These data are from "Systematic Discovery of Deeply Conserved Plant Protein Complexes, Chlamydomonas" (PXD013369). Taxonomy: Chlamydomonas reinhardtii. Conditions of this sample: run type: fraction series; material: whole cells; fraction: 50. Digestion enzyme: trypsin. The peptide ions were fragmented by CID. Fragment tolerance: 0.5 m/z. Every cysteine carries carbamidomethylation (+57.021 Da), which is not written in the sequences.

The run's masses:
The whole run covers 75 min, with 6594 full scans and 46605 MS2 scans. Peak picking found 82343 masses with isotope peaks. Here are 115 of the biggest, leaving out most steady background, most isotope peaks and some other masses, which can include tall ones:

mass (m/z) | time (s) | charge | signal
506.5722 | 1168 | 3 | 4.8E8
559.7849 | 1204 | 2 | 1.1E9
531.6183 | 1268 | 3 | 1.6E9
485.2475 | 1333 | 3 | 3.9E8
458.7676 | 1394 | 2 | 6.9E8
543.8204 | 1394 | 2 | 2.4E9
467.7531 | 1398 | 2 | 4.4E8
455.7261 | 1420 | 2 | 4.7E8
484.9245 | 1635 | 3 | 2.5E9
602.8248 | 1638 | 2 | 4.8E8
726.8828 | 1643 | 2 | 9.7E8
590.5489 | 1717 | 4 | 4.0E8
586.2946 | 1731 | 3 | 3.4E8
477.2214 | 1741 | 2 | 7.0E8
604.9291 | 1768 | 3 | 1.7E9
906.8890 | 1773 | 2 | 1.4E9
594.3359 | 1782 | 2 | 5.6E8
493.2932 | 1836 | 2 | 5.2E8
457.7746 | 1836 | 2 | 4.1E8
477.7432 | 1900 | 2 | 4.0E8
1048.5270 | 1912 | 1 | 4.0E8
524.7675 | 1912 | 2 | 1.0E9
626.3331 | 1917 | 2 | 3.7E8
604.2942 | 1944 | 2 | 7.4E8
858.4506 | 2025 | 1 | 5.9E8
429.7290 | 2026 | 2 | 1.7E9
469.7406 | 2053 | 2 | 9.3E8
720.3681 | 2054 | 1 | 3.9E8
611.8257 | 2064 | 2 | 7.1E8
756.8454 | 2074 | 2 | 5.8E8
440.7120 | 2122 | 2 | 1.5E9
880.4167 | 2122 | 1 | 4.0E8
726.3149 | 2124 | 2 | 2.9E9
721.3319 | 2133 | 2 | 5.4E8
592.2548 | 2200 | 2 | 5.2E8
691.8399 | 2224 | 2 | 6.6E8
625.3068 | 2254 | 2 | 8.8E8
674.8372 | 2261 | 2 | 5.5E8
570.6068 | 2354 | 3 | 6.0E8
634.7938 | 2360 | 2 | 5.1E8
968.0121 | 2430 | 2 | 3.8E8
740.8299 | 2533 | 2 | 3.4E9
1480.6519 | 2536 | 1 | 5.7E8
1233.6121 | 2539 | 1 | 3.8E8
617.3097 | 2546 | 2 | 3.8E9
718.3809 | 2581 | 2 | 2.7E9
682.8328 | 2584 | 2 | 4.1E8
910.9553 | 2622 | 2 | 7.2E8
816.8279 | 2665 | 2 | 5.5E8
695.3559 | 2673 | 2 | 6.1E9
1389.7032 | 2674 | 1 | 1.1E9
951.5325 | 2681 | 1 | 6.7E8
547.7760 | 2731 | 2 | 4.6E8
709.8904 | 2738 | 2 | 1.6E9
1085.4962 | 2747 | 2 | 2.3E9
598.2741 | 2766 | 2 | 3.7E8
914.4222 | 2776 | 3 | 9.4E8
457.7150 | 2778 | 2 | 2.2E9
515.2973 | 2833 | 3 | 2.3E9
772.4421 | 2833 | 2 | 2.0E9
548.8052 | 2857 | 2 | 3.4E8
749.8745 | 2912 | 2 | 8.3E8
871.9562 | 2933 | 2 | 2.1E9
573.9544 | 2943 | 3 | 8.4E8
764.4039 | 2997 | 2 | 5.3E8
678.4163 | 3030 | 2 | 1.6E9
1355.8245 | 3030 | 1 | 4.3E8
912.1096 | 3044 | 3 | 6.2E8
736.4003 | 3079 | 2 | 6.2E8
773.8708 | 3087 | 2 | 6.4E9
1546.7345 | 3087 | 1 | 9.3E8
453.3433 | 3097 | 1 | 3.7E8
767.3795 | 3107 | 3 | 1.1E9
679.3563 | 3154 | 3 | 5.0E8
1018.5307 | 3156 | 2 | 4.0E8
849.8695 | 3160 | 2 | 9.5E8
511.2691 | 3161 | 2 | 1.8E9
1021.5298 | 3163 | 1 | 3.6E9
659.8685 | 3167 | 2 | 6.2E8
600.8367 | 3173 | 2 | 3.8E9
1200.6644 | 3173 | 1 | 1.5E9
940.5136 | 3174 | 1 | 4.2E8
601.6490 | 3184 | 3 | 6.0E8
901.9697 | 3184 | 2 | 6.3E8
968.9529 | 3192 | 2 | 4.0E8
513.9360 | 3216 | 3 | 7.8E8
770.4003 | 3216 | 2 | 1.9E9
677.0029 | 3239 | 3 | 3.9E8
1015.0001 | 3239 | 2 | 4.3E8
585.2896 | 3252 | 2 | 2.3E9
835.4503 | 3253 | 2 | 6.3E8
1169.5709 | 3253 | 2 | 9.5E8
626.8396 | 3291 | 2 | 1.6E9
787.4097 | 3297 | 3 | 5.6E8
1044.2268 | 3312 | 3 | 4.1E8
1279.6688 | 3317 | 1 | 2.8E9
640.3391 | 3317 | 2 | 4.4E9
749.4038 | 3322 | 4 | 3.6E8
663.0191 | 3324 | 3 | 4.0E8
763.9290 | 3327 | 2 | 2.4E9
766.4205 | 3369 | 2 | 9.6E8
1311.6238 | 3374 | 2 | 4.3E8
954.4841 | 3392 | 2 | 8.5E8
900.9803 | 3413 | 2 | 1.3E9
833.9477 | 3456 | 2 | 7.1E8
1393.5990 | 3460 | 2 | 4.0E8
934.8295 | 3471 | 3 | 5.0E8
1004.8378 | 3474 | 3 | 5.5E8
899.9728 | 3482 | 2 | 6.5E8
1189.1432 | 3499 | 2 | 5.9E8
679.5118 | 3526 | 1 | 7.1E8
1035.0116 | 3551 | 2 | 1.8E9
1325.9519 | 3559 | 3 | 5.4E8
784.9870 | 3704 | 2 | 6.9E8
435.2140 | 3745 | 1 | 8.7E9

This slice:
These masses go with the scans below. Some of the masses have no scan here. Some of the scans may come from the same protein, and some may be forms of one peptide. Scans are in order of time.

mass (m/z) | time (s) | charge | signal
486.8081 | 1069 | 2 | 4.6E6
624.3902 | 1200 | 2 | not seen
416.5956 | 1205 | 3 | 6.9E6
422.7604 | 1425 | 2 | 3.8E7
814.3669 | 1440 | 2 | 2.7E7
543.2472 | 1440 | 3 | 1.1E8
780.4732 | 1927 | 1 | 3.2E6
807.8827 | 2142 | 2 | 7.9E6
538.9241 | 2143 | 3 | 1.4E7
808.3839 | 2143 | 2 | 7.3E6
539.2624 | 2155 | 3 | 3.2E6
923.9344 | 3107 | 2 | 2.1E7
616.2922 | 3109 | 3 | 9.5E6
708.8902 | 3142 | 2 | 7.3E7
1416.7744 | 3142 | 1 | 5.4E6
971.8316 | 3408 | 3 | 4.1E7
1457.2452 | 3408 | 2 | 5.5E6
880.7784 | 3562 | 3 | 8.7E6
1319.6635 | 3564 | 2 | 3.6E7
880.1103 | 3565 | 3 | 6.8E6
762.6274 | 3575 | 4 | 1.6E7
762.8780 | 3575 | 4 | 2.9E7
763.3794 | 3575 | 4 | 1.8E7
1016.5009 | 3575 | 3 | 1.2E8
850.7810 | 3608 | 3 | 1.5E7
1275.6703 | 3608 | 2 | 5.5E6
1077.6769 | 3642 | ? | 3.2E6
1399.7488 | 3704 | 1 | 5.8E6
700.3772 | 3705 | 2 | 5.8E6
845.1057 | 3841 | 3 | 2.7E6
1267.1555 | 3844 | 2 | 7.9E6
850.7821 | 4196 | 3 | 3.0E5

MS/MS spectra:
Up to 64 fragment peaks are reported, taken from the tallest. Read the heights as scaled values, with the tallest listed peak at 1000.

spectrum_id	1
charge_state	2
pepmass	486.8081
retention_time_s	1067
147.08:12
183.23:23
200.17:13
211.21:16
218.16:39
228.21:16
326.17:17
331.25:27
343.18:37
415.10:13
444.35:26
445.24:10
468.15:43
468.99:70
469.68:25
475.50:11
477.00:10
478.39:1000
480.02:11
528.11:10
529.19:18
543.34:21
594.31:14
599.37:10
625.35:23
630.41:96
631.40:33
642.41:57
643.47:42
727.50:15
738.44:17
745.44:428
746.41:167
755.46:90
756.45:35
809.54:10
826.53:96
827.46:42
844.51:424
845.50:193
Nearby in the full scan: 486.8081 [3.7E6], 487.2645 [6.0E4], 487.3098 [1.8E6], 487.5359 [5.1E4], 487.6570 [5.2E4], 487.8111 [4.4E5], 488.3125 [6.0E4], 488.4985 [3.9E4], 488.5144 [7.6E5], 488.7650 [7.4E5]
What each peak is: {"147.08": "y1 +K", "218.16": "y2 +A", "331.25": "y3 +I", "444.35": "y4 +I", "543.34": "y5 +V", "630.41": "y6 +S", "745.44": "y7 +D", "844.51": "y8 +V", "343.18": "b3 +KVD", "642.41": "b6 +SVI", "755.46": "b7 +I", "826.53": "b8 +A", "625.35": "b6-NH3", "445.24": "y4 M+1", "631.40": "y6 M+1", "746.41": "y7 M+1", "756.45": "b7 M+1", "845.50": "y8 M+1"}
Sequences that fit:
1. KVDSVIIAK (prob. 99%)
From: Protein disulfide-isomerase (PDI, O48949)

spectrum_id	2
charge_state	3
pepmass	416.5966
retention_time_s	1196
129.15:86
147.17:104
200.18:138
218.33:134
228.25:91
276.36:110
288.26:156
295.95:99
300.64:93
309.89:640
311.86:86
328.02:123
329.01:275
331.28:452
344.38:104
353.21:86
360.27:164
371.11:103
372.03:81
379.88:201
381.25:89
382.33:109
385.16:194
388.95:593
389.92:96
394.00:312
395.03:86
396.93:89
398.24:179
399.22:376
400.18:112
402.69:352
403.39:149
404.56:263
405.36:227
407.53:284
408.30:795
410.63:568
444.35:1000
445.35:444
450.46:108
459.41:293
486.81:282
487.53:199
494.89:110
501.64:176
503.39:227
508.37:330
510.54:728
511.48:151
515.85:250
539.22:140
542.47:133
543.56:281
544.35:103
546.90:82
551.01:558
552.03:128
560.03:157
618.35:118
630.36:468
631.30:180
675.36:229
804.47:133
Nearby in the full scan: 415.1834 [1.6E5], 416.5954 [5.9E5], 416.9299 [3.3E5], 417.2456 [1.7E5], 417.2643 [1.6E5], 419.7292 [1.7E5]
Against scan 1, this peptide measures about 275.17 Da heavier. Recurring here: that scan's y1, y2, y3, y4, y5 and y6. Moved by the same mass: scan 1's b3 to 618.35 (b5 here).
What each peak is: {"147.17": "y1 +K", "218.33": "y2 +A", "331.28": "y3 +I", "444.35": "y4 +I", "543.56": "y5 +V", "630.36": "y6 +S", "486.81": "y9++ +KVD", "551.01": "y10++ +K", "276.36": "b2 +FK", "503.39": "b4 +KV", "618.35": "b5 +D", "309.89": "b5++", "353.21": "b6++ +S", "804.47": "b7 +V", "402.69": "b7++", "459.41": "b8++ +I", "515.85": "b9++ +I", "129.15": "y1-H2O", "200.18": "y2-H2O", "394.00": "b7-H2O++", "410.63": "p-H2O+++", "631.30": "y6 M+1"}
Sequences that fit:
1. FKKVDSVIIAK (prob. 99%)
From: Protein disulfide-isomerase (PDI, O48949)

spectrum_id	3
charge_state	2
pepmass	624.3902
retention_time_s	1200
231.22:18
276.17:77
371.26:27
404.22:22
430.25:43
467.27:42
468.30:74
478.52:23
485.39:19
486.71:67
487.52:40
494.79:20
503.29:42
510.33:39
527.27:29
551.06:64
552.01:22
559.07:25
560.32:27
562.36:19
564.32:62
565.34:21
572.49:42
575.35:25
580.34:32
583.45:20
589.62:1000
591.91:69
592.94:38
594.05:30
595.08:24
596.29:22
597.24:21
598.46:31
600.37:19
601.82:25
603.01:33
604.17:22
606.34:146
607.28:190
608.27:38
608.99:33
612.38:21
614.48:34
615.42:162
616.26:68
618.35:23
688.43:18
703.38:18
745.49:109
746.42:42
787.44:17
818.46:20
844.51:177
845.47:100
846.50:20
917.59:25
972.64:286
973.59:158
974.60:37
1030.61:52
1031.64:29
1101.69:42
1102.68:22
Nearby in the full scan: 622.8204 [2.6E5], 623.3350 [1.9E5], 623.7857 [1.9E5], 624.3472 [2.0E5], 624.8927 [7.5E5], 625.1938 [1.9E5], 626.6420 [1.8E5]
The same neutral mass as scan 2, at another charge and at about the same time. Recurring here: scan 2's b2, b4 and b5.
What each peak is: {"745.49": "y7", "844.51": "y8 +V", "972.64": "y9 +K", "276.17": "b2 +FK", "404.22": "b3 +K", "503.29": "b4 +V", "618.35": "b5 +D", "917.59": "b8 +SVI", "1030.61": "b9 +I", "1101.69": "b10 +A", "612.38": "y6-H2O", "485.39": "b4-H2O", "600.37": "b5-H2O", "688.43": "b6-NH3", "787.44": "b7-NH3", "615.42": "p-H2O++", "746.42": "y7 M+1", "845.47": "y8 M+1", "973.59": "y9 M+1", "1031.64": "b9 M+1", "1102.68": "b10 M+1"}
Sequences that fit:
1. FKKVDSVIIAK (prob. 98%)
From: Protein disulfide-isomerase (PDI, O48949)

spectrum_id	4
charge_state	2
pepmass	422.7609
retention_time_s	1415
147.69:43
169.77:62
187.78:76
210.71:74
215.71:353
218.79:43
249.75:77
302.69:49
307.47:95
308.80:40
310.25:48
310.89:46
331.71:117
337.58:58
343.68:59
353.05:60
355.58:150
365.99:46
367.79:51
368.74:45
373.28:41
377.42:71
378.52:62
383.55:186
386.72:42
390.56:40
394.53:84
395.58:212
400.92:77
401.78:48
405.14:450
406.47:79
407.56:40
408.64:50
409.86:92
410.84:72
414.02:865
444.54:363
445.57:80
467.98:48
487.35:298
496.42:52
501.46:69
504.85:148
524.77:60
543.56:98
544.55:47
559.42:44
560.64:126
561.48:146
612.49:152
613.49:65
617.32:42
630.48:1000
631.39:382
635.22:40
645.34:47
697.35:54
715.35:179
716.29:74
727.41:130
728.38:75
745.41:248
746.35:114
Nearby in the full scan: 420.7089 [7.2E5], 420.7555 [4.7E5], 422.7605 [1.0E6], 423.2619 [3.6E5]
Against scan 1, the neutral mass is about 128.09 Da lighter. Shared peaks include scan 1's y4, y5, y6 and y7.
What each peak is: {"444.54": "y4", "543.56": "y5 +V", "630.48": "y6 +S", "745.41": "y7 +D", "612.49": "y6-H2O", "496.42": "b5-H2O", "414.02": "p-H2O++", "445.57": "y4 M+1", "544.55": "y5 M+1", "631.39": "y6 M+1", "746.35": "y7 M+1"}
Sequences that fit:
1. VDSVIIAK (prob. 75%)
2. something else (prob. 25%)
From: Protein disulfide-isomerase (PDI, O48949), if the peptide is right

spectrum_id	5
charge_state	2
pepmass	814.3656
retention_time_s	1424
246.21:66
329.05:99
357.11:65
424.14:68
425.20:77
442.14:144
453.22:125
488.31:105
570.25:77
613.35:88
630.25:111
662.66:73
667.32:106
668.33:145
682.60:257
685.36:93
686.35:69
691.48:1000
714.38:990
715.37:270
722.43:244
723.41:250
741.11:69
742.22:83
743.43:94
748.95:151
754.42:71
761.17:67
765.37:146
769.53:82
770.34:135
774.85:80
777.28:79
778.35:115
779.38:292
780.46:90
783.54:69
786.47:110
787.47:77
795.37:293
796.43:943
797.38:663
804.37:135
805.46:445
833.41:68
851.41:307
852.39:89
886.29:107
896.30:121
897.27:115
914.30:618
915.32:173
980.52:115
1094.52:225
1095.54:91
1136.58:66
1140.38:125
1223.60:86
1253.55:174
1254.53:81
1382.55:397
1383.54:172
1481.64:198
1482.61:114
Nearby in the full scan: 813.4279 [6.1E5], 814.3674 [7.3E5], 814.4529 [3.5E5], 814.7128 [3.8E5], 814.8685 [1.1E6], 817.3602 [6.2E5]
What each peak is: {"246.21": "y2 +VK", "488.31": "y4 +IE", "714.38": "y6 +PE", "851.41": "y7 +H", "980.52": "y8 +E", "1094.52": "y9 +N", "1223.60": "y10 +E", "662.66": "y11++ +T", "691.48": "y12++ +G", "748.95": "y13++ +D", "777.28": "b7", "914.30": "b8 +H", "1140.38": "b10 +PE", "1253.55": "b11 +I", "1382.55": "b12 +E", "1481.64": "b13 +V", "357.11": "y3-H2O", "833.41": "y7-H2O", "630.25": "b6-H2O", "896.30": "b8-H2O", "886.29": "a8", "805.46": "p-H2O++", "715.37": "y6 M+1", "852.39": "y7 M+1", "915.32": "b8 M+1", "1095.54": "y9 M+1", "1254.53": "b11 M+1", "1383.54": "b12 M+1", "1482.61": "b13 M+1"}
Sequences that fit:
1. MDGTENEHPEIEVK (prob. 99%)
From: Protein disulfide-isomerase (PDI, O48949)

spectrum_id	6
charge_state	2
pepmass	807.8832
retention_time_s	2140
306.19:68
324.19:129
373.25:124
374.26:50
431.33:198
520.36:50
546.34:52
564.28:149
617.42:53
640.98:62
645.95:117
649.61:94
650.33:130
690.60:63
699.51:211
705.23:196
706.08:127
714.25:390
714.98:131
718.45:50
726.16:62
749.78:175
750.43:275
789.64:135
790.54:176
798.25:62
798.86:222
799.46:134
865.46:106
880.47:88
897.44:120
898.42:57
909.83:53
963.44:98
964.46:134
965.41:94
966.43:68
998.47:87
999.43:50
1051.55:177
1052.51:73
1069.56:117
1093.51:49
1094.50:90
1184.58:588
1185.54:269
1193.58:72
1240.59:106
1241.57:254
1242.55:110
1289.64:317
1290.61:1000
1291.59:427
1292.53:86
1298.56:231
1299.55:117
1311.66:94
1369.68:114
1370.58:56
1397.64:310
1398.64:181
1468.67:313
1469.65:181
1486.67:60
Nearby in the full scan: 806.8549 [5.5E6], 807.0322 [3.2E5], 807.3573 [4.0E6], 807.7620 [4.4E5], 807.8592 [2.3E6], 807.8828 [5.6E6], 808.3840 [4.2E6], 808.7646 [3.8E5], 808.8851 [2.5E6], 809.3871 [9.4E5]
What each peak is: {"431.33": "y4", "617.42": "y6 +AD", "718.45": "y7 +T", "865.46": "y8 +F", "1051.55": "y10 +GE", "1311.66": "y12 +ME", "564.28": "b4", "750.43": "b6 +GE", "897.44": "b7 +F", "998.47": "b8 +T", "1069.56": "b9 +A", "1184.58": "b10 +D", "1298.56": "b11 +N", "1397.64": "b12 +V", "699.51": "b12++", "1468.67": "b13 +A", "880.47": "b7-NH3", "1369.68": "a12", "798.86": "p-H2O++", "898.42": "b7 M+1", "999.43": "b8 M+1", "1185.54": "b10 M+1", "1299.55": "b11 M+1", "1398.64": "b12 M+1", "1469.65": "b13 M+1"}
Sequences that fit:
1. FRMEGEFTADNVAK (prob. 99%)
From: Protein disulfide-isomerase (PDI, O48949)

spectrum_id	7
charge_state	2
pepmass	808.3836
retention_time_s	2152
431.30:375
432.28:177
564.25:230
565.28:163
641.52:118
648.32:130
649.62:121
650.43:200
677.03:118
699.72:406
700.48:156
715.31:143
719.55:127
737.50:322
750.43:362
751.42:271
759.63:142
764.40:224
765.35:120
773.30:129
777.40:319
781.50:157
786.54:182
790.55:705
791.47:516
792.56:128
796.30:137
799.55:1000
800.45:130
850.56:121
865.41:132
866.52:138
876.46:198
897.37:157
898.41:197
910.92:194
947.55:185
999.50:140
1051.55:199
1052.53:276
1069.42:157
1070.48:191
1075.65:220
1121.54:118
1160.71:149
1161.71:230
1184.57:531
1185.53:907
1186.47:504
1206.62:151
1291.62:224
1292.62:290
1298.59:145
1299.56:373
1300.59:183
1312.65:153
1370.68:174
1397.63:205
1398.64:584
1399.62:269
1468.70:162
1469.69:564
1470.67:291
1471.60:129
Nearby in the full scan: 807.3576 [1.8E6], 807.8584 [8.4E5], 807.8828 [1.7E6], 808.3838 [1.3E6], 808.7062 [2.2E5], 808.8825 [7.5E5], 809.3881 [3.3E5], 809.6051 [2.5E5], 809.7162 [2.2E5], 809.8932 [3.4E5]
What each peak is: {"431.30": "y4", "865.41": "y8", "1051.55": "y10 +GE", "564.25": "b4", "750.43": "b6 +GE", "897.37": "b7 +F", "1069.42": "b9 +TA", "1184.57": "b10 +D", "1298.59": "b11 +N", "1397.63": "b12 +V", "1468.70": "b13 +A", "1052.53": "b9-NH3"}
Sequences that fit:
1. FRMEGEFTADNVAK via the M+1 peak (prob. 85%)
2. FRMEGEFTADN[Deamidated]VAK (prob. 10%)
Deamidation and a 13C precursor both add about 1 Da.
From: Protein disulfide-isomerase (PDI, O48949)

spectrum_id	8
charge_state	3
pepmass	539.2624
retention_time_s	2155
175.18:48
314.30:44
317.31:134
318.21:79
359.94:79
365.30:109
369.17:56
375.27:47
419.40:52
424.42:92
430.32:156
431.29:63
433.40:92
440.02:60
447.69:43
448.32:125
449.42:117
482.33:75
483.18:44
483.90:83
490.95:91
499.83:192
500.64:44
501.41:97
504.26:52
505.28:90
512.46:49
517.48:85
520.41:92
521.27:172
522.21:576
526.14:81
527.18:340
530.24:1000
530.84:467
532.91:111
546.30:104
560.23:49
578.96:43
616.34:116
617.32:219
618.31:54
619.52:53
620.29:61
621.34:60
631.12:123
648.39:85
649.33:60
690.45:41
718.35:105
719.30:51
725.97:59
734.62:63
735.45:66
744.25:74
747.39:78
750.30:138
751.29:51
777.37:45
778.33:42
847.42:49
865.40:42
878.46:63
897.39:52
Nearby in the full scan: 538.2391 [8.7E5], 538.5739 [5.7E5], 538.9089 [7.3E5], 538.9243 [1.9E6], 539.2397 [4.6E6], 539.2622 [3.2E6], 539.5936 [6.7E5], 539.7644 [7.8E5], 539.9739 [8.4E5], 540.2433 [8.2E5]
What each peak is: {"317.31": "y3 +VAK", "546.30": "y5 +DN", "617.32": "y6 +A", "718.35": "y7 +T", "865.40": "y8 +F", "433.40": "y8++", "750.30": "b6", "897.39": "b7 +F", "499.83": "b8++ +T", "847.42": "y8-H2O", "424.42": "y8-H2O++", "517.48": "y10-H2O++", "490.95": "b8-H2O++", "526.14": "y10++ or b9-H2O++", "532.91": "p-H2O+++", "618.31": "y6 M+1", "719.30": "y7 M+1", "751.29": "b6 M+1"}
Sequences that fit:
1. FRMEGEFTADNVAK via the M+1 peak (prob. 90%)
From: Protein disulfide-isomerase (PDI, O48949)

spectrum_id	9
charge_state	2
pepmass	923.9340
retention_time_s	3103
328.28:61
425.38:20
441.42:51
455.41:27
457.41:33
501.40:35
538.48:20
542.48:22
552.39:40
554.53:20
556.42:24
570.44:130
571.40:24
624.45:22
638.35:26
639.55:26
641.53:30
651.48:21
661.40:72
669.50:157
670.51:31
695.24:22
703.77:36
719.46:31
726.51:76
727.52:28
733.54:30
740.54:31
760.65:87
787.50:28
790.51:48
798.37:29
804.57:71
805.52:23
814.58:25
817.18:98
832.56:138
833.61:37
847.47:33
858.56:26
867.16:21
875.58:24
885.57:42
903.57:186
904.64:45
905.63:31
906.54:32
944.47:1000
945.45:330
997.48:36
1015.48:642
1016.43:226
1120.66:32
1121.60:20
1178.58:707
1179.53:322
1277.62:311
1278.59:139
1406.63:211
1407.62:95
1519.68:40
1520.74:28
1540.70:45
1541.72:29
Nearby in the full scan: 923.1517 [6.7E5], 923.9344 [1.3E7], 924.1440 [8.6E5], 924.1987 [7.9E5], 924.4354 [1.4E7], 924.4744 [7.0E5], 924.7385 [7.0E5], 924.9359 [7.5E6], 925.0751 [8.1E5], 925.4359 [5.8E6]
What each peak is: {"501.40": "y4", "661.40": "y5 +C", "847.47": "y6 +W", "944.47": "y7 +P", "1015.48": "y8 +A", "1178.58": "y9 +Y", "1277.62": "y10 +V", "1406.63": "y11 +E", "1519.68": "y12 +L", "760.65": "y12++", "817.18": "y13++ +L", "328.28": "b3 +DVL", "441.42": "b4 +L", "570.44": "b5 +E", "669.50": "b6 +V", "832.56": "b7 +Y", "903.57": "b8 +A", "1540.70": "b13", "997.48": "y8-H2O", "552.39": "b5-H2O", "651.48": "b6-H2O", "814.58": "b7-H2O", "885.57": "b8-H2O", "542.48": "a5", "641.53": "a6", "804.57": "a7", "875.58": "a8", "571.40": "b5 M+1", "670.51": "b6 M+1", "833.61": "b7 M+1", "904.64": "b8 M+1", "945.45": "y7 M+1", "1016.43": "y8 M+1", "1179.53": "y9 M+1", "1278.59": "y10 M+1", "1407.62": "y11 M+1", "1520.74": "y12 M+1", "1541.72": "b13 M+1"}
Sequences that fit:
1. DVLLEVYAPWCGHCK (prob. 99%)
From: Protein disulfide-isomerase (PDI, O48949)

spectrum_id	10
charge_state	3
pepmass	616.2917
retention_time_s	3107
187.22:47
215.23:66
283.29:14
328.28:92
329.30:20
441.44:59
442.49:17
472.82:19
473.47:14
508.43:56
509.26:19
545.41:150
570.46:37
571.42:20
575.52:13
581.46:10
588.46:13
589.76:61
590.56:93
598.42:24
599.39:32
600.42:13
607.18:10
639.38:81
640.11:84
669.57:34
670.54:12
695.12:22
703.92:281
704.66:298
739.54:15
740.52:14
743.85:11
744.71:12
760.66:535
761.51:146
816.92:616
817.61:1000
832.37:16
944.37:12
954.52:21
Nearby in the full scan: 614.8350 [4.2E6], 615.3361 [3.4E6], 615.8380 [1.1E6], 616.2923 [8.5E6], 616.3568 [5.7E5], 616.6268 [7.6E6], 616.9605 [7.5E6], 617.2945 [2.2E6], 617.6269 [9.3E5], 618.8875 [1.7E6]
The same neutral mass as scan 9, at another charge and at about the same time. The peaks in common include that scan's b3, b4, b5, b6, y12++ and y13++.
What each peak is: {"508.43": "y8++", "589.76": "y9++ +Y", "639.38": "y10++ +V", "703.92": "y11++ +E", "760.66": "y12++ +L", "816.92": "y13++ +L", "545.41": "y13+++", "215.23": "b2 +DV", "328.28": "b3 +L", "441.44": "b4 +L", "570.46": "b5 +E", "669.57": "b6 +V", "695.12": "y11-H2O++", "187.22": "a2", "442.49": "b4 M+1", "670.54": "b6 M+1"}
Sequences that fit:
1. DVLLEVYAPWCGHCK (prob. 99%)
From: Protein disulfide-isomerase (PDI, O48949)

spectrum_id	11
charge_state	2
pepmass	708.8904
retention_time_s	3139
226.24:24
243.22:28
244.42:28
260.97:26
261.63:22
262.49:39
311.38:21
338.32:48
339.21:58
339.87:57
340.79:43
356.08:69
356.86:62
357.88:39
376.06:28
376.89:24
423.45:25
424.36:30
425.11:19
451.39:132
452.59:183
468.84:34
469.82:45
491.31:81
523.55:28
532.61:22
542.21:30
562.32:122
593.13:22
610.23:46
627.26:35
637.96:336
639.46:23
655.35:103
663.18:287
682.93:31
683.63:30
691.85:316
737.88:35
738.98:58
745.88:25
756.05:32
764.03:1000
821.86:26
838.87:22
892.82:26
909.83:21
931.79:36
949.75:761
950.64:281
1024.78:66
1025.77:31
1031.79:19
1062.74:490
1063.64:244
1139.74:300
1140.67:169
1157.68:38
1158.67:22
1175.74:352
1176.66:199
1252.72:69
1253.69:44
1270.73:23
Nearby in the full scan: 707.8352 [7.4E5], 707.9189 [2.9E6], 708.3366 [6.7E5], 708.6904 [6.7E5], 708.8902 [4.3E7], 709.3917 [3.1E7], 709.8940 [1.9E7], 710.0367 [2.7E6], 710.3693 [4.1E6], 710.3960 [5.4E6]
What each peak is: {"949.75": "y8", "1062.74": "y9 +L", "1175.74": "y10 +I", "338.32": "b3-NH3", "451.39": "b4-NH3", "1024.78": "b9-H2O", "1139.74": "b10-H2O", "1252.72": "b11-H2O", "950.64": "y8 M+1", "1063.64": "y9 M+1", "1176.66": "y10 M+1"}
Sequences that fit:
1. QLILWTTADDLK (prob. 90%)
From: Protein disulfide-isomerase (PDI, O48949)

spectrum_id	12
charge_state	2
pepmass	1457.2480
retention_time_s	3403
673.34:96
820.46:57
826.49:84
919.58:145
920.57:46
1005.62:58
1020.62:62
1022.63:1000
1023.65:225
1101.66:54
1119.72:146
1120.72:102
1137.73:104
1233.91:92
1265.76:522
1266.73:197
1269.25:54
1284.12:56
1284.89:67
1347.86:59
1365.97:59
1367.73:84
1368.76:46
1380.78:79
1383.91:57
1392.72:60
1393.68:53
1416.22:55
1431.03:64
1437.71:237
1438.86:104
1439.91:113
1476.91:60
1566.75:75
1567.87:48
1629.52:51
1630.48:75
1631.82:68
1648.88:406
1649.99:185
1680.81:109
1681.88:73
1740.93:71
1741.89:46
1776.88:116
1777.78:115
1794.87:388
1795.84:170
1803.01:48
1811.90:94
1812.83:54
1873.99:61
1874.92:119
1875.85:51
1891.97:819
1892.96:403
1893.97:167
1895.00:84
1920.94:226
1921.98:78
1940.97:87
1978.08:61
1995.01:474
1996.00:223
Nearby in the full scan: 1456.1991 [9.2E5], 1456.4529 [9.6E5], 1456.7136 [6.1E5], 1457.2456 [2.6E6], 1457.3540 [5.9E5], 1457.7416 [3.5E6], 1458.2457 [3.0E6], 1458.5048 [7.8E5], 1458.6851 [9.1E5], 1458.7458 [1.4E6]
What each peak is: {"826.49": "y7", "1022.63": "y9 +PV", "1137.73": "y10 +D", "1265.76": "y12 +GA", "1380.78": "y13 +D", "1437.71": "y14 +G", "1566.75": "y15 +E", "1680.81": "y16 +N", "1794.87": "y17 +N", "1893.97": "y18 +V", "1995.01": "y19 +T", "1383.91": "y26++", "673.34": "b6", "820.46": "b7 +F", "919.58": "b8 +V", "1020.62": "b9 +T", "1119.72": "b10 +V", "1233.91": "b11 +N", "1347.86": "b12 +N", "1476.91": "b13 +E", "1648.88": "b15 +GD", "1891.97": "b18 +GAD", "1005.62": "y9-NH3", "1978.08": "y19-NH3", "1101.66": "b10-H2O", "1631.82": "b15-NH3", "1873.99": "b18-H2O", "1874.92": "b18-NH3", "1776.88": "b17 or y17-H2O", "920.57": "b8 M+1", "1023.65": "y9 M+1", "1120.72": "b10 M+1", "1266.73": "y12 M+1", "1438.86": "y14 M+1", "1567.87": "y15 M+1", "1649.99": "b15 M+1", "1681.88": "y16 M+1", "1795.84": "y17 M+1", "1892.96": "b18 M+1", "1895.00": "y18 M+1", "1996.00": "y19 M+1"}
Sequences that fit:
1. FKGQLVFVTVNNEGDGADPVTNFFGLK (prob. 99%)
From: Protein disulfide-isomerase (PDI, O48949)

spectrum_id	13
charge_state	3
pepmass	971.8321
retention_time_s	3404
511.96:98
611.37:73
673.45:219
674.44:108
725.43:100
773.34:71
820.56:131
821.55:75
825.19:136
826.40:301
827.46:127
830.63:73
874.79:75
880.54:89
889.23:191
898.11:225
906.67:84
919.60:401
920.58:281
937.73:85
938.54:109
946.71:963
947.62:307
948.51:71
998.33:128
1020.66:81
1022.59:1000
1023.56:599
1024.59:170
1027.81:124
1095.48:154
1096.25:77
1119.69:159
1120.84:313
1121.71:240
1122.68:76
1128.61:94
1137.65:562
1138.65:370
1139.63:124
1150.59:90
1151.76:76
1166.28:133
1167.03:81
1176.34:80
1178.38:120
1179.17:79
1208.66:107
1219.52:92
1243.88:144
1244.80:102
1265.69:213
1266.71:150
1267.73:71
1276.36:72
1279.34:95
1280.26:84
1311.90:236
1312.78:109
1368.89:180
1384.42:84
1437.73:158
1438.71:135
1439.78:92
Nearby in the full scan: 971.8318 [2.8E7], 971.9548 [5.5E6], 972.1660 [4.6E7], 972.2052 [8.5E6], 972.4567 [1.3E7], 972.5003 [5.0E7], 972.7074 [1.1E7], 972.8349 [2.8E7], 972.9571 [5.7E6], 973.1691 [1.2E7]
The same neutral mass as scan 12, in a different charge state and at about the same time. Recurring here: scan 12's b8, b9, b10, y7, y9, y10, y12 and y14.
What each peak is: {"611.37": "y5", "725.43": "y6 +N", "826.40": "y7 +T", "1022.59": "y9 +PV", "511.96": "y9++", "1137.65": "y10 +D", "1208.66": "y11 +A", "1265.69": "y12 +G", "1437.73": "y14 +GD", "898.11": "y17++ +NNE", "998.33": "y19++ +TV", "1120.84": "y21++ +FV", "673.45": "b6", "820.56": "b7 +F", "919.60": "b8 +V", "1020.66": "b9 +T", "1119.69": "b10 +V", "825.19": "b15++", "946.71": "b18++ +GAD", "1384.42": "b26++", "937.73": "b18-H2O++", "821.55": "b7 M+1", "827.46": "y7 M+1", "920.58": "b8 M+1", "1023.56": "y9 M+1", "1138.65": "y10 M+1", "1266.71": "y12 M+1", "1438.71": "y14 M+1"}
Sequences that fit:
1. FKGQLVFVTVNNEGDGADPVTNFFGLK (prob. 99%)
From: Protein disulfide-isomerase (PDI, O48949)

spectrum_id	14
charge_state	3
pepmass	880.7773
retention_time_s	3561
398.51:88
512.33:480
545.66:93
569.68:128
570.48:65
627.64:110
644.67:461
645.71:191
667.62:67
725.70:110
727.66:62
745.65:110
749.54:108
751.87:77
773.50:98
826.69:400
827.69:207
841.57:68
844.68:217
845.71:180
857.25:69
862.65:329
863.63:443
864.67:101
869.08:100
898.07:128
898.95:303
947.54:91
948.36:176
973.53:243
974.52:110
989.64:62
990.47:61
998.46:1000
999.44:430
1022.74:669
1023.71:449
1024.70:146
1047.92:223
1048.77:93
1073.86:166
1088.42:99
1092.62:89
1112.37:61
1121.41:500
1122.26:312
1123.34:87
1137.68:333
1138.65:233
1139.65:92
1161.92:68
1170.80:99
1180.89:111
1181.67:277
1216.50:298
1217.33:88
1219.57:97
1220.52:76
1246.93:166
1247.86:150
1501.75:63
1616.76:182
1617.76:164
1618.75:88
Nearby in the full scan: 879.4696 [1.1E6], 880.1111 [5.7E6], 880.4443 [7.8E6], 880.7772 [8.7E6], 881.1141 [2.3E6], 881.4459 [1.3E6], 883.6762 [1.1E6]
What each peak is: {"512.33": "y9++", "841.57": "y16++", "948.36": "y18++ +VN", "998.46": "y19++ +T", "1121.41": "y21++ +FV", "398.51": "b4", "545.66": "b5 +F", "644.67": "b6 +V", "745.65": "b7 +T", "844.68": "b8 +V", "1501.75": "b15", "1616.76": "b16 +D", "989.64": "y19-H2O++", "627.64": "b6-NH3", "727.66": "b7-H2O", "826.69": "b8-H2O", "1181.67": "b23-H2O++", "645.71": "b6 M+1", "1617.76": "b16 M+1"}
Sequences that fit:
1. GQLVFVTVNNEGDGADPVTN[Deamidated]FFGLK via the M+1 peak (prob. 75%)
2. GQLVFVTVNN[Deamidated]EGDGADPVTNFFGLK via the M+1 peak (prob. 10%)
3. something else (prob. 15%)
From: Protein disulfide-isomerase (PDI, O48949)

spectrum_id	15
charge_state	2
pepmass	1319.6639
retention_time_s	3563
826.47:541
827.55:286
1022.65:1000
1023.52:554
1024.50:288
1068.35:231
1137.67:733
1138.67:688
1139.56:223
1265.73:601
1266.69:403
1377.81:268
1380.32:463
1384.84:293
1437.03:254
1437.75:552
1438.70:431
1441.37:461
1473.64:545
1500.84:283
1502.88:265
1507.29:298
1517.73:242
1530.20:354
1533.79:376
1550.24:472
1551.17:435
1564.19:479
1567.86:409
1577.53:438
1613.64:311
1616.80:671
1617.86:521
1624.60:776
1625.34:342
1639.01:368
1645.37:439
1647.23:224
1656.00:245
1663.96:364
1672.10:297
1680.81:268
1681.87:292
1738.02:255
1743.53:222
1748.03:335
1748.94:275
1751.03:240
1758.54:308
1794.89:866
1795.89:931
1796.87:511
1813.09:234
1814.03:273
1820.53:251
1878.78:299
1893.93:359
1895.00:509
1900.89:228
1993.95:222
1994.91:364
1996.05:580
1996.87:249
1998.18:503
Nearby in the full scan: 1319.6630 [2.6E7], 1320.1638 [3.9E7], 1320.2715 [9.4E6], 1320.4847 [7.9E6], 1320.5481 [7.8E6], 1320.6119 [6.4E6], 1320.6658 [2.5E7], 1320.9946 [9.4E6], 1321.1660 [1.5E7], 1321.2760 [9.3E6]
Compared with scan 13, this peptide measures about 275.16 Da lighter. Recurring here: that scan's y7, y9, y10, y12 and y14.
What each peak is: {"826.47": "y7", "1022.65": "y9 +PV", "1137.67": "y10 +D", "1265.73": "y12 +GA", "1437.75": "y14 +GD", "1680.81": "y16 +NE", "1794.89": "y17 +N", "1893.93": "y18 +V", "1994.91": "y19 +T", "1616.80": "b16", "1023.52": "y9 M+1", "1266.69": "y12 M+1", "1438.70": "y14 M+1", "1617.86": "b16 M+1", "1681.87": "y16 M+1", "1795.89": "y17 M+1", "1895.00": "y18 M+1"}
Sequences that fit:
1. GQLVFVTVNNEGDGADPVTNFFGLK (prob. 90%)
From: Protein disulfide-isomerase (PDI, O48949)

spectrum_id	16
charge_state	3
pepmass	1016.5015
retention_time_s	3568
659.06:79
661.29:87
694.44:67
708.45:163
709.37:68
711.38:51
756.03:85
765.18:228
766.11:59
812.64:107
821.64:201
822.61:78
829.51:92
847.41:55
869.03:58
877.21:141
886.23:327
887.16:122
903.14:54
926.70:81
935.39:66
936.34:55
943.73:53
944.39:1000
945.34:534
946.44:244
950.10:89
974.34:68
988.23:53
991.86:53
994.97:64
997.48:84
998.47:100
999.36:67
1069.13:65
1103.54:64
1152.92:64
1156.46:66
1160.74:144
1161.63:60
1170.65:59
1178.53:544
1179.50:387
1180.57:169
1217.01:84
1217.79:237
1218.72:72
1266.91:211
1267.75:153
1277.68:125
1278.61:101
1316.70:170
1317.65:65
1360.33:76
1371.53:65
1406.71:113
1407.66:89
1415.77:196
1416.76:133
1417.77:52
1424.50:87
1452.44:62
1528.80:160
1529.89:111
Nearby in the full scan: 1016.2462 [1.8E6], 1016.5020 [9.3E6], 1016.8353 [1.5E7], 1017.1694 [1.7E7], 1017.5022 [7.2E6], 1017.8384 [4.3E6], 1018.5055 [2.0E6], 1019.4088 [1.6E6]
Compared with scan 9, this peptide measures about 1200.63 Da heavier. Recurring here: scan 9's y5, y6, y7, y9, y10 and y11. Shifted by that mass: that scan's b3 to 1528.80 (b14 here).
What each peak is: {"661.29": "y5", "847.41": "y6 +W", "944.39": "y7 +P", "1178.53": "y9 +YA", "1277.68": "y10 +V", "1406.71": "y11 +E", "988.23": "y16++", "1160.74": "y19++ +DET", "1217.01": "y20++ +L", "1266.91": "y21++ +V", "1424.50": "y24++ +ESV", "950.10": "y24+++", "1316.70": "b12", "1415.77": "b13 +V", "708.45": "b13++", "1528.80": "b14 +L", "765.18": "b14++", "821.64": "b15++ +L", "886.23": "b16++ +E", "997.48": "y8-H2O", "998.47": "y8-NH3", "756.03": "b14-H2O++", "812.64": "b15-H2O++", "877.21": "b16-H2O++", "926.70": "b17-H2O++", "945.34": "y7 M+1", "999.36": "y8-NH3 M+1", "1179.50": "y9 M+1", "1278.61": "y10 M+1", "1317.65": "b12 M+1", "1407.66": "y11 M+1", "1416.76": "b13 M+1", "1529.89": "b14 M+1"}
Sequences that fit:
1. TVESVVLDETKDVLLEVYAPWCGHCK (prob. 99%)
From: Protein disulfide-isomerase (PDI, O48949)

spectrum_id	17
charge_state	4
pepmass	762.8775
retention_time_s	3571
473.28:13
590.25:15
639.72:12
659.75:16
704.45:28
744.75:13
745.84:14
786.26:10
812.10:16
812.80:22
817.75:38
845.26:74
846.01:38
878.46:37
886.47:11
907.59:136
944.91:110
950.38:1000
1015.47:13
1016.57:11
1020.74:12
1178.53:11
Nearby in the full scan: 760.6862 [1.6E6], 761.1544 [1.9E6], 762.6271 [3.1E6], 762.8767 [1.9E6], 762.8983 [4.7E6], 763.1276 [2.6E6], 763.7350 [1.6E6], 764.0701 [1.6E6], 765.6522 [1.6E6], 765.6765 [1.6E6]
What each peak is: no ion series assigned
Sequences that fit:
1. TVESVVLDETKDVLLEVYAPWCGHCK via the M+1 peak (prob. 60%)
2. something else (prob. 40%)
From: Protein disulfide-isomerase (PDI, O48949), if the peptide is right

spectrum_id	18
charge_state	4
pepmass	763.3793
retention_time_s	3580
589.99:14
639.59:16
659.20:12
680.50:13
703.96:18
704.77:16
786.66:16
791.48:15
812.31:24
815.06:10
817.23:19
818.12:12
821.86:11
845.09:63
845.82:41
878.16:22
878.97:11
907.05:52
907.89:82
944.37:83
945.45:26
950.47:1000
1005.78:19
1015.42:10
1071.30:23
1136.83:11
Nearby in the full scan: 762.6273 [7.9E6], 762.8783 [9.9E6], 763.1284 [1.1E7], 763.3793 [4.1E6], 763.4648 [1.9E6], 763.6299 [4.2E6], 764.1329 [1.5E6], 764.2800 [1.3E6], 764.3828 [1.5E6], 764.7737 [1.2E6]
What each peak is: {"944.37": "y7", "845.09": "y21+++", "907.05": "y23+++ +SV", "945.45": "y7 M+1"}
Sequences that fit:
1. TVESVVLDETKDVLLEVYAPWCGHCK via the M+3 peak (prob. 90%)
From: Protein disulfide-isomerase (PDI, O48949)

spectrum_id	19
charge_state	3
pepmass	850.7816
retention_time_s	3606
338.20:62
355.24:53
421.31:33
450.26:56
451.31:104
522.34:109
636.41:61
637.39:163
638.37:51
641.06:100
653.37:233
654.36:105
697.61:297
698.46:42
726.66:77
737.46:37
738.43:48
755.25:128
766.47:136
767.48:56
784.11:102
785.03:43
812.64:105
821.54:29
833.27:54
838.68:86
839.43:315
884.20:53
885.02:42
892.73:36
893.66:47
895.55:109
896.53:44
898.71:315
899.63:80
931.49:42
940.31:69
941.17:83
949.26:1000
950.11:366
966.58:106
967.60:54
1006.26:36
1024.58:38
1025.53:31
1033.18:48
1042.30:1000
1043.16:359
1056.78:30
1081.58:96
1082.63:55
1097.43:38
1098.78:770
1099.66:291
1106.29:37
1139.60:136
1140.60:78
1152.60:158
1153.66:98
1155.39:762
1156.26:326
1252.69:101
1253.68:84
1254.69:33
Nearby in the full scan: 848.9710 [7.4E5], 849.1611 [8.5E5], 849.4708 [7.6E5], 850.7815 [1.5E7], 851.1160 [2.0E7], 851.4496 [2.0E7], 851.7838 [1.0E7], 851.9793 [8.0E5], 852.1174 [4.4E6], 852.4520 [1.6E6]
What each peak is: {"421.31": "y3 +VFR", "522.34": "y4 +T", "653.37": "y5 +M", "766.47": "y6 +I", "895.55": "y7 +E", "966.58": "y8 +A", "1081.58": "y9 +D", "1152.60": "y10 +A", "641.06": "y11++ +K", "697.61": "y12++ +L", "755.25": "y13++ +D", "812.64": "y14++ +D", "898.71": "y16++ +TA", "949.26": "y17++ +T", "1042.30": "y18++ +W", "1098.78": "y19++ +L", "1155.39": "y20++ +I", "355.24": "b3 +QLI", "338.20": "b3-NH3", "450.26": "b4-H2O", "451.31": "b4-NH3", "637.39": "b5-NH3", "737.46": "b6-H2O", "738.43": "b6-NH3", "1024.58": "b9-H2O", "1139.60": "b10-H2O", "1252.69": "b11-H2O", "784.11": "b14-H2O++", "638.37": "b5-NH3 M+1", "767.48": "y6 M+1", "896.53": "y7 M+1", "967.60": "y8 M+1", "1082.63": "y9 M+1", "1153.66": "y10 M+1", "1253.68": "b11-H2O M+1"}
Sequences that fit:
1. QLILWTTADDLKADAEIMTVFR (prob. 99%)
From: Protein disulfide-isomerase (PDI, O48949)

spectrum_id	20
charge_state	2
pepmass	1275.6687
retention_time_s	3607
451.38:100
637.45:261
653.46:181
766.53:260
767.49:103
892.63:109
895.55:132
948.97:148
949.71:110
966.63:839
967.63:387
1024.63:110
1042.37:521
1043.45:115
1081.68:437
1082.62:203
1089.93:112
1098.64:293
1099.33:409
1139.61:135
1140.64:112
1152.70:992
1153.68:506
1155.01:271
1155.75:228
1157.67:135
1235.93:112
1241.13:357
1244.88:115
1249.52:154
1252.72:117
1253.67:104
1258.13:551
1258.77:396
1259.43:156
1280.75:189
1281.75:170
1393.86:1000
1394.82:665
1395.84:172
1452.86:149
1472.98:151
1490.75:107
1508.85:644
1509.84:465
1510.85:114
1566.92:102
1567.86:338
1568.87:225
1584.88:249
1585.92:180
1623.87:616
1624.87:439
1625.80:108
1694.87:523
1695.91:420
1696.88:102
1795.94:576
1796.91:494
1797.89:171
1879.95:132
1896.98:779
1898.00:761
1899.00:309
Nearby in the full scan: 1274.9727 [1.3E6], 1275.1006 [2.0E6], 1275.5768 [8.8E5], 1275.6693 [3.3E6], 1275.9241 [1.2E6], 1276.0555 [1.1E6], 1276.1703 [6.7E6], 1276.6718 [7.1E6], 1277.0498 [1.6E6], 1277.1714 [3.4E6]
Same neutral mass as scan 19, at another charge and at about the same time. Recurring here: that scan's y6, y7, y8, y9, y10, y17++, y18++ and y19++.
What each peak is: {"653.46": "y5", "766.53": "y6 +I", "895.55": "y7 +E", "966.63": "y8 +A", "1081.68": "y9 +D", "1152.70": "y10 +A", "1280.75": "y11 +K", "1393.86": "y12 +L", "1508.85": "y13 +D", "1623.87": "y14 +D", "1694.87": "y15 +A", "1795.94": "y16 +T", "1896.98": "y17 +T", "948.97": "y17++", "1042.37": "y18++ +W", "1098.64": "y19++ +L", "1157.67": "b10", "1584.88": "b14", "1490.75": "y13-H2O", "451.38": "b4-NH3", "637.45": "b5-NH3", "1024.63": "b9-H2O", "1139.61": "b10-H2O", "1252.72": "b11-H2O", "1452.86": "b13-NH3", "1566.92": "b14-H2O", "1567.86": "b14-NH3", "1879.95": "y17-NH3 or b17-H2O", "767.49": "y6 M+1", "967.63": "y8 M+1", "1082.62": "y9 M+1", "1153.68": "y10 M+1", "1281.75": "y11 M+1", "1394.82": "y12 M+1", "1509.84": "y13 M+1", "1568.87": "b14-NH3 M+1", "1585.92": "b14 M+1", "1624.87": "y14 M+1", "1695.91": "y15 M+1", "1796.91": "y16 M+1"}
Sequences that fit:
1. QLILWTTADDLKADAEIMTVFR (prob. 99%)
From: Protein disulfide-isomerase (PDI, O48949)

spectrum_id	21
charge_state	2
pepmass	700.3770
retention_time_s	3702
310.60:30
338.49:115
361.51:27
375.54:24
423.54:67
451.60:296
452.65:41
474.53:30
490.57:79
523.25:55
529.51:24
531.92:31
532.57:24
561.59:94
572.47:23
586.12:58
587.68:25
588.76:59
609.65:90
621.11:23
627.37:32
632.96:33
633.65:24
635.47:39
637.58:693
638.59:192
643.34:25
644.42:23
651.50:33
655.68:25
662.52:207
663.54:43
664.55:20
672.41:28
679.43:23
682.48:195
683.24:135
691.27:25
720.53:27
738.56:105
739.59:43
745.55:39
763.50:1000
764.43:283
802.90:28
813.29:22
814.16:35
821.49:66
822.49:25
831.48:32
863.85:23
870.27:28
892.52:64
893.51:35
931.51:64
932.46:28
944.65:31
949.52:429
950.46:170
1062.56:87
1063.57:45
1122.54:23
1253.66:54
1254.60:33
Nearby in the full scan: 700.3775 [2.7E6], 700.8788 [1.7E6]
What each peak is: {"375.54": "y3 +DLK", "490.57": "y4 +D", "561.59": "y5 +A", "662.52": "y6 +T", "763.50": "y7 +T", "949.52": "y8 +W", "1062.56": "y9 +L", "338.49": "b3 +[Gln->pyro-Glu]-QLI", "451.60": "b4 +L", "637.58": "b5 +W", "738.56": "b6 +T", "745.55": "y7-H2O", "720.53": "b6-H2O", "423.54": "a4", "609.65": "a5", "452.65": "b4 M+1", "638.59": "b5 M+1", "663.54": "y6 M+1", "739.59": "b6 M+1", "764.43": "y7 M+1", "950.46": "y8 M+1", "1063.57": "y9 M+1"}
Sequences that fit:
1. [Gln->pyro-Glu]-QLILWTTADDLK (prob. 99%)
From: Protein disulfide-isomerase (PDI, O48949)

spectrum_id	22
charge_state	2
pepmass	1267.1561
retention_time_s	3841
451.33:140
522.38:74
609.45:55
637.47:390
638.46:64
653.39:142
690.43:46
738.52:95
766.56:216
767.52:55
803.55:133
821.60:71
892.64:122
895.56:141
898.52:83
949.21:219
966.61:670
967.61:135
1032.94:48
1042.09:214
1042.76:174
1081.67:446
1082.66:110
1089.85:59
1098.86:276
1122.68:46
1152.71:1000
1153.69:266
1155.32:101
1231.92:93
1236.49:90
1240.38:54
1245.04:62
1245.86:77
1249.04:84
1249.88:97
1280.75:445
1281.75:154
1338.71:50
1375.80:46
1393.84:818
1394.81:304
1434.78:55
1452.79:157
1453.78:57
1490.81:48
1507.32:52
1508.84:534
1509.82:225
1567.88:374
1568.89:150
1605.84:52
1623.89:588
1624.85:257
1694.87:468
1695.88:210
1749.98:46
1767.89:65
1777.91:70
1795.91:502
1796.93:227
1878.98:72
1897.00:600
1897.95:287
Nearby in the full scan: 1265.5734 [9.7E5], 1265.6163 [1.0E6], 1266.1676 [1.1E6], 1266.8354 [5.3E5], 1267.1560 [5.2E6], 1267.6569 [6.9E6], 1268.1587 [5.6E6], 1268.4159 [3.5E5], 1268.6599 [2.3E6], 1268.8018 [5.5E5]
Relative to scan 20, this peptide measures about 17.03 Da lighter. The peaks in common include scan 20's y13, y14, y15, y16, y17, y17++, y18++ and y19++. Moved by the same mass: that scan's b14 to 1567.88.
What each peak is: {"522.38": "y4", "653.39": "y5 +M", "766.56": "y6 +I", "895.56": "y7 +E", "966.61": "y8 +A", "1081.67": "y9 +D", "1152.71": "y10 +A", "1280.75": "y11 +K", "1393.84": "y12 +L", "1508.84": "y13 +D", "1623.89": "y14 +D", "1694.87": "y15 +A", "1795.91": "y16 +T", "898.52": "y16++", "1897.00": "y17 +T", "949.21": "y17++", "1042.09": "y18++ +W", "1098.86": "y19++ +L", "1155.32": "y20++ +I", "451.33": "b4", "637.47": "b5 +W", "738.52": "b6 +T", "1452.79": "b13", "1567.88": "b14 +D", "1767.89": "b16 +AE", "1375.80": "y12-H2O", "1490.81": "y13-H2O", "1605.84": "y14-H2O", "803.55": "y14-H2O++", "1777.91": "y16-H2O", "1878.98": "y17-H2O", "1089.85": "y19-H2O++", "821.60": "b7-H2O", "892.64": "b8-H2O", "1122.68": "b10-H2O", "1434.78": "b13-H2O", "1749.98": "b16-H2O", "609.45": "a5", "638.46": "b5 M+1", "767.52": "y6 M+1", "967.61": "y8 M+1", "1082.66": "y9 M+1", "1153.69": "y10 M+1", "1281.75": "y11 M+1", "1394.81": "y12 M+1", "1453.78": "b13 M+1", "1509.82": "y13 M+1", "1568.89": "b14 M+1", "1624.85": "y14 M+1", "1695.88": "y15 M+1", "1796.93": "y16 M+1", "1897.95": "y17 M+1"}
Sequences that fit:
1. [Gln->pyro-Glu]-QLILWTTADDLKADAEIMTVFR (prob. 99%)
From: Protein disulfide-isomerase (PDI, O48949)

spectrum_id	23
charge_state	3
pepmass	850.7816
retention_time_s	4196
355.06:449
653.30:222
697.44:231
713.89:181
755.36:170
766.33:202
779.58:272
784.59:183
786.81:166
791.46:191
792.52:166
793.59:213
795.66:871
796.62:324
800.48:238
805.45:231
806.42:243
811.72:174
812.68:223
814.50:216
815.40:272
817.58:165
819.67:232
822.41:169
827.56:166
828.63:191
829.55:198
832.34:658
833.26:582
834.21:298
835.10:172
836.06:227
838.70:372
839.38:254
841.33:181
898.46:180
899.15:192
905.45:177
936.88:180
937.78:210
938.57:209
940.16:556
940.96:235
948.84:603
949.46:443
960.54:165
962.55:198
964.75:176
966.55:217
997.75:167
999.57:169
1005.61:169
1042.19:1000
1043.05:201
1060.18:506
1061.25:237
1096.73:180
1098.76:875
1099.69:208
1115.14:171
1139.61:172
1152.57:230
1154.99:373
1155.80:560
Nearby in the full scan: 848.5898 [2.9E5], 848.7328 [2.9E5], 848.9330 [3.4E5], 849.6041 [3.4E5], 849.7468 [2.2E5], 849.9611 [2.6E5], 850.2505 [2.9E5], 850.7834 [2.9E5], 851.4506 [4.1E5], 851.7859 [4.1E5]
Same precursor as scan 19, but 10 min later. Recurring here: that scan's y10, y12++, y14++, y16++, y17++, y18++, y19++ and y20++.
What each peak is: {"653.30": "y5", "766.33": "y6 +I", "966.55": "y8 +AE", "1152.57": "y10 +AD", "697.44": "y12++ +LK", "812.68": "y14++ +DD", "898.46": "y16++ +TA", "948.84": "y17++ +T", "1042.19": "y18++ +W", "1098.76": "y19++ +L", "1154.99": "y20++ +I", "355.06": "b3 +QLI", "828.63": "b15++", "1115.14": "b20++", "1139.61": "b10-H2O", "755.36": "b6 or y13++"}
Sequences that fit:
1. QLILWTTADDLKADAEIMTVFR (prob. 99%)
From: Protein disulfide-isomerase (PDI, O48949)

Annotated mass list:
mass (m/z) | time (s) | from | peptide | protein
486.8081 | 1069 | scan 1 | KVDSVIIAK | PDI
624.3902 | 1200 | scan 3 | FKKVDSVIIAK | PDI
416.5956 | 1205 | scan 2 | FKKVDSVIIAK | PDI
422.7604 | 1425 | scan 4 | VDSVIIAK (uncertain) | PDI, if the peptide is right
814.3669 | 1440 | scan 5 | MDGTENEHPEIEVK | PDI
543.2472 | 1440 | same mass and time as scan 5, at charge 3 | MDGTENEHPEIEVK | PDI
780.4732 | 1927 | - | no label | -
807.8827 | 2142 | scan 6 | FRMEGEFTADNVAK | PDI
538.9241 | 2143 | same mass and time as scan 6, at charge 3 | FRMEGEFTADNVAK | PDI
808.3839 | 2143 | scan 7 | FRMEGEFTADNVAK via the M+1 peak | PDI
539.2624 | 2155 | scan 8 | FRMEGEFTADNVAK via the M+1 peak | PDI
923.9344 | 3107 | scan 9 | DVLLEVYAPWCGHCK | PDI
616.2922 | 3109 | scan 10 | DVLLEVYAPWCGHCK | PDI
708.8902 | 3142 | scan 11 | QLILWTTADDLK | PDI
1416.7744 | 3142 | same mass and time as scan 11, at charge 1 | QLILWTTADDLK | PDI
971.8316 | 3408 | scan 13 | FKGQLVFVTVNNEGDGADPVTNFFGLK | PDI
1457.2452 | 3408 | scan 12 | FKGQLVFVTVNNEGDGADPVTNFFGLK | PDI
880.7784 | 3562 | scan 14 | GQLVFVTVNNEGDGADPVTN[Deamidated]FFGLK via the M+1 peak (uncertain) | PDI
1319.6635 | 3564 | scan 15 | GQLVFVTVNNEGDGADPVTNFFGLK | PDI
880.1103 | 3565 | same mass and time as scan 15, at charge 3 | GQLVFVTVNNEGDGADPVTNFFGLK | PDI
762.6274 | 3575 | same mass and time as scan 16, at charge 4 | TVESVVLDETKDVLLEVYAPWCGHCK | PDI
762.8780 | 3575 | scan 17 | TVESVVLDETKDVLLEVYAPWCGHCK via the M+1 peak (uncertain) | PDI, if the peptide is right
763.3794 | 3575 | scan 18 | TVESVVLDETKDVLLEVYAPWCGHCK via the M+3 peak | PDI
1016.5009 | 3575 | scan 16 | TVESVVLDETKDVLLEVYAPWCGHCK | PDI
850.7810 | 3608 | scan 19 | QLILWTTADDLKADAEIMTVFR | PDI
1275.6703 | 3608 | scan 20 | QLILWTTADDLKADAEIMTVFR | PDI
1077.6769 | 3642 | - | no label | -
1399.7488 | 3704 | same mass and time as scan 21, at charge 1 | [Gln->pyro-Glu]-QLILWTTADDLK | PDI
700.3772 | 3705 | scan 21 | [Gln->pyro-Glu]-QLILWTTADDLK | PDI
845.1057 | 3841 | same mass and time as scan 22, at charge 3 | [Gln->pyro-Glu]-QLILWTTADDLKADAEIMTVFR | PDI
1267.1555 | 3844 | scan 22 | [Gln->pyro-Glu]-QLILWTTADDLKADAEIMTVFR | PDI
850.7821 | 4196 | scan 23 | QLILWTTADDLKADAEIMTVFR | PDI

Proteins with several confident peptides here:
- Scans 1, 2, 3, 5, 6, 7, 8, 9, 10, 11, 12, 13, 14, 15, 16, 18, 19, 20, 21, 22 and 23: 10 peptides of Protein disulfide-isomerase (PDI, O48949). These scans cover residues 283-304, 310-336, 354-367, 402-427 and 440-464 of its 532 residues. Scans 4 and 17 may belong here too.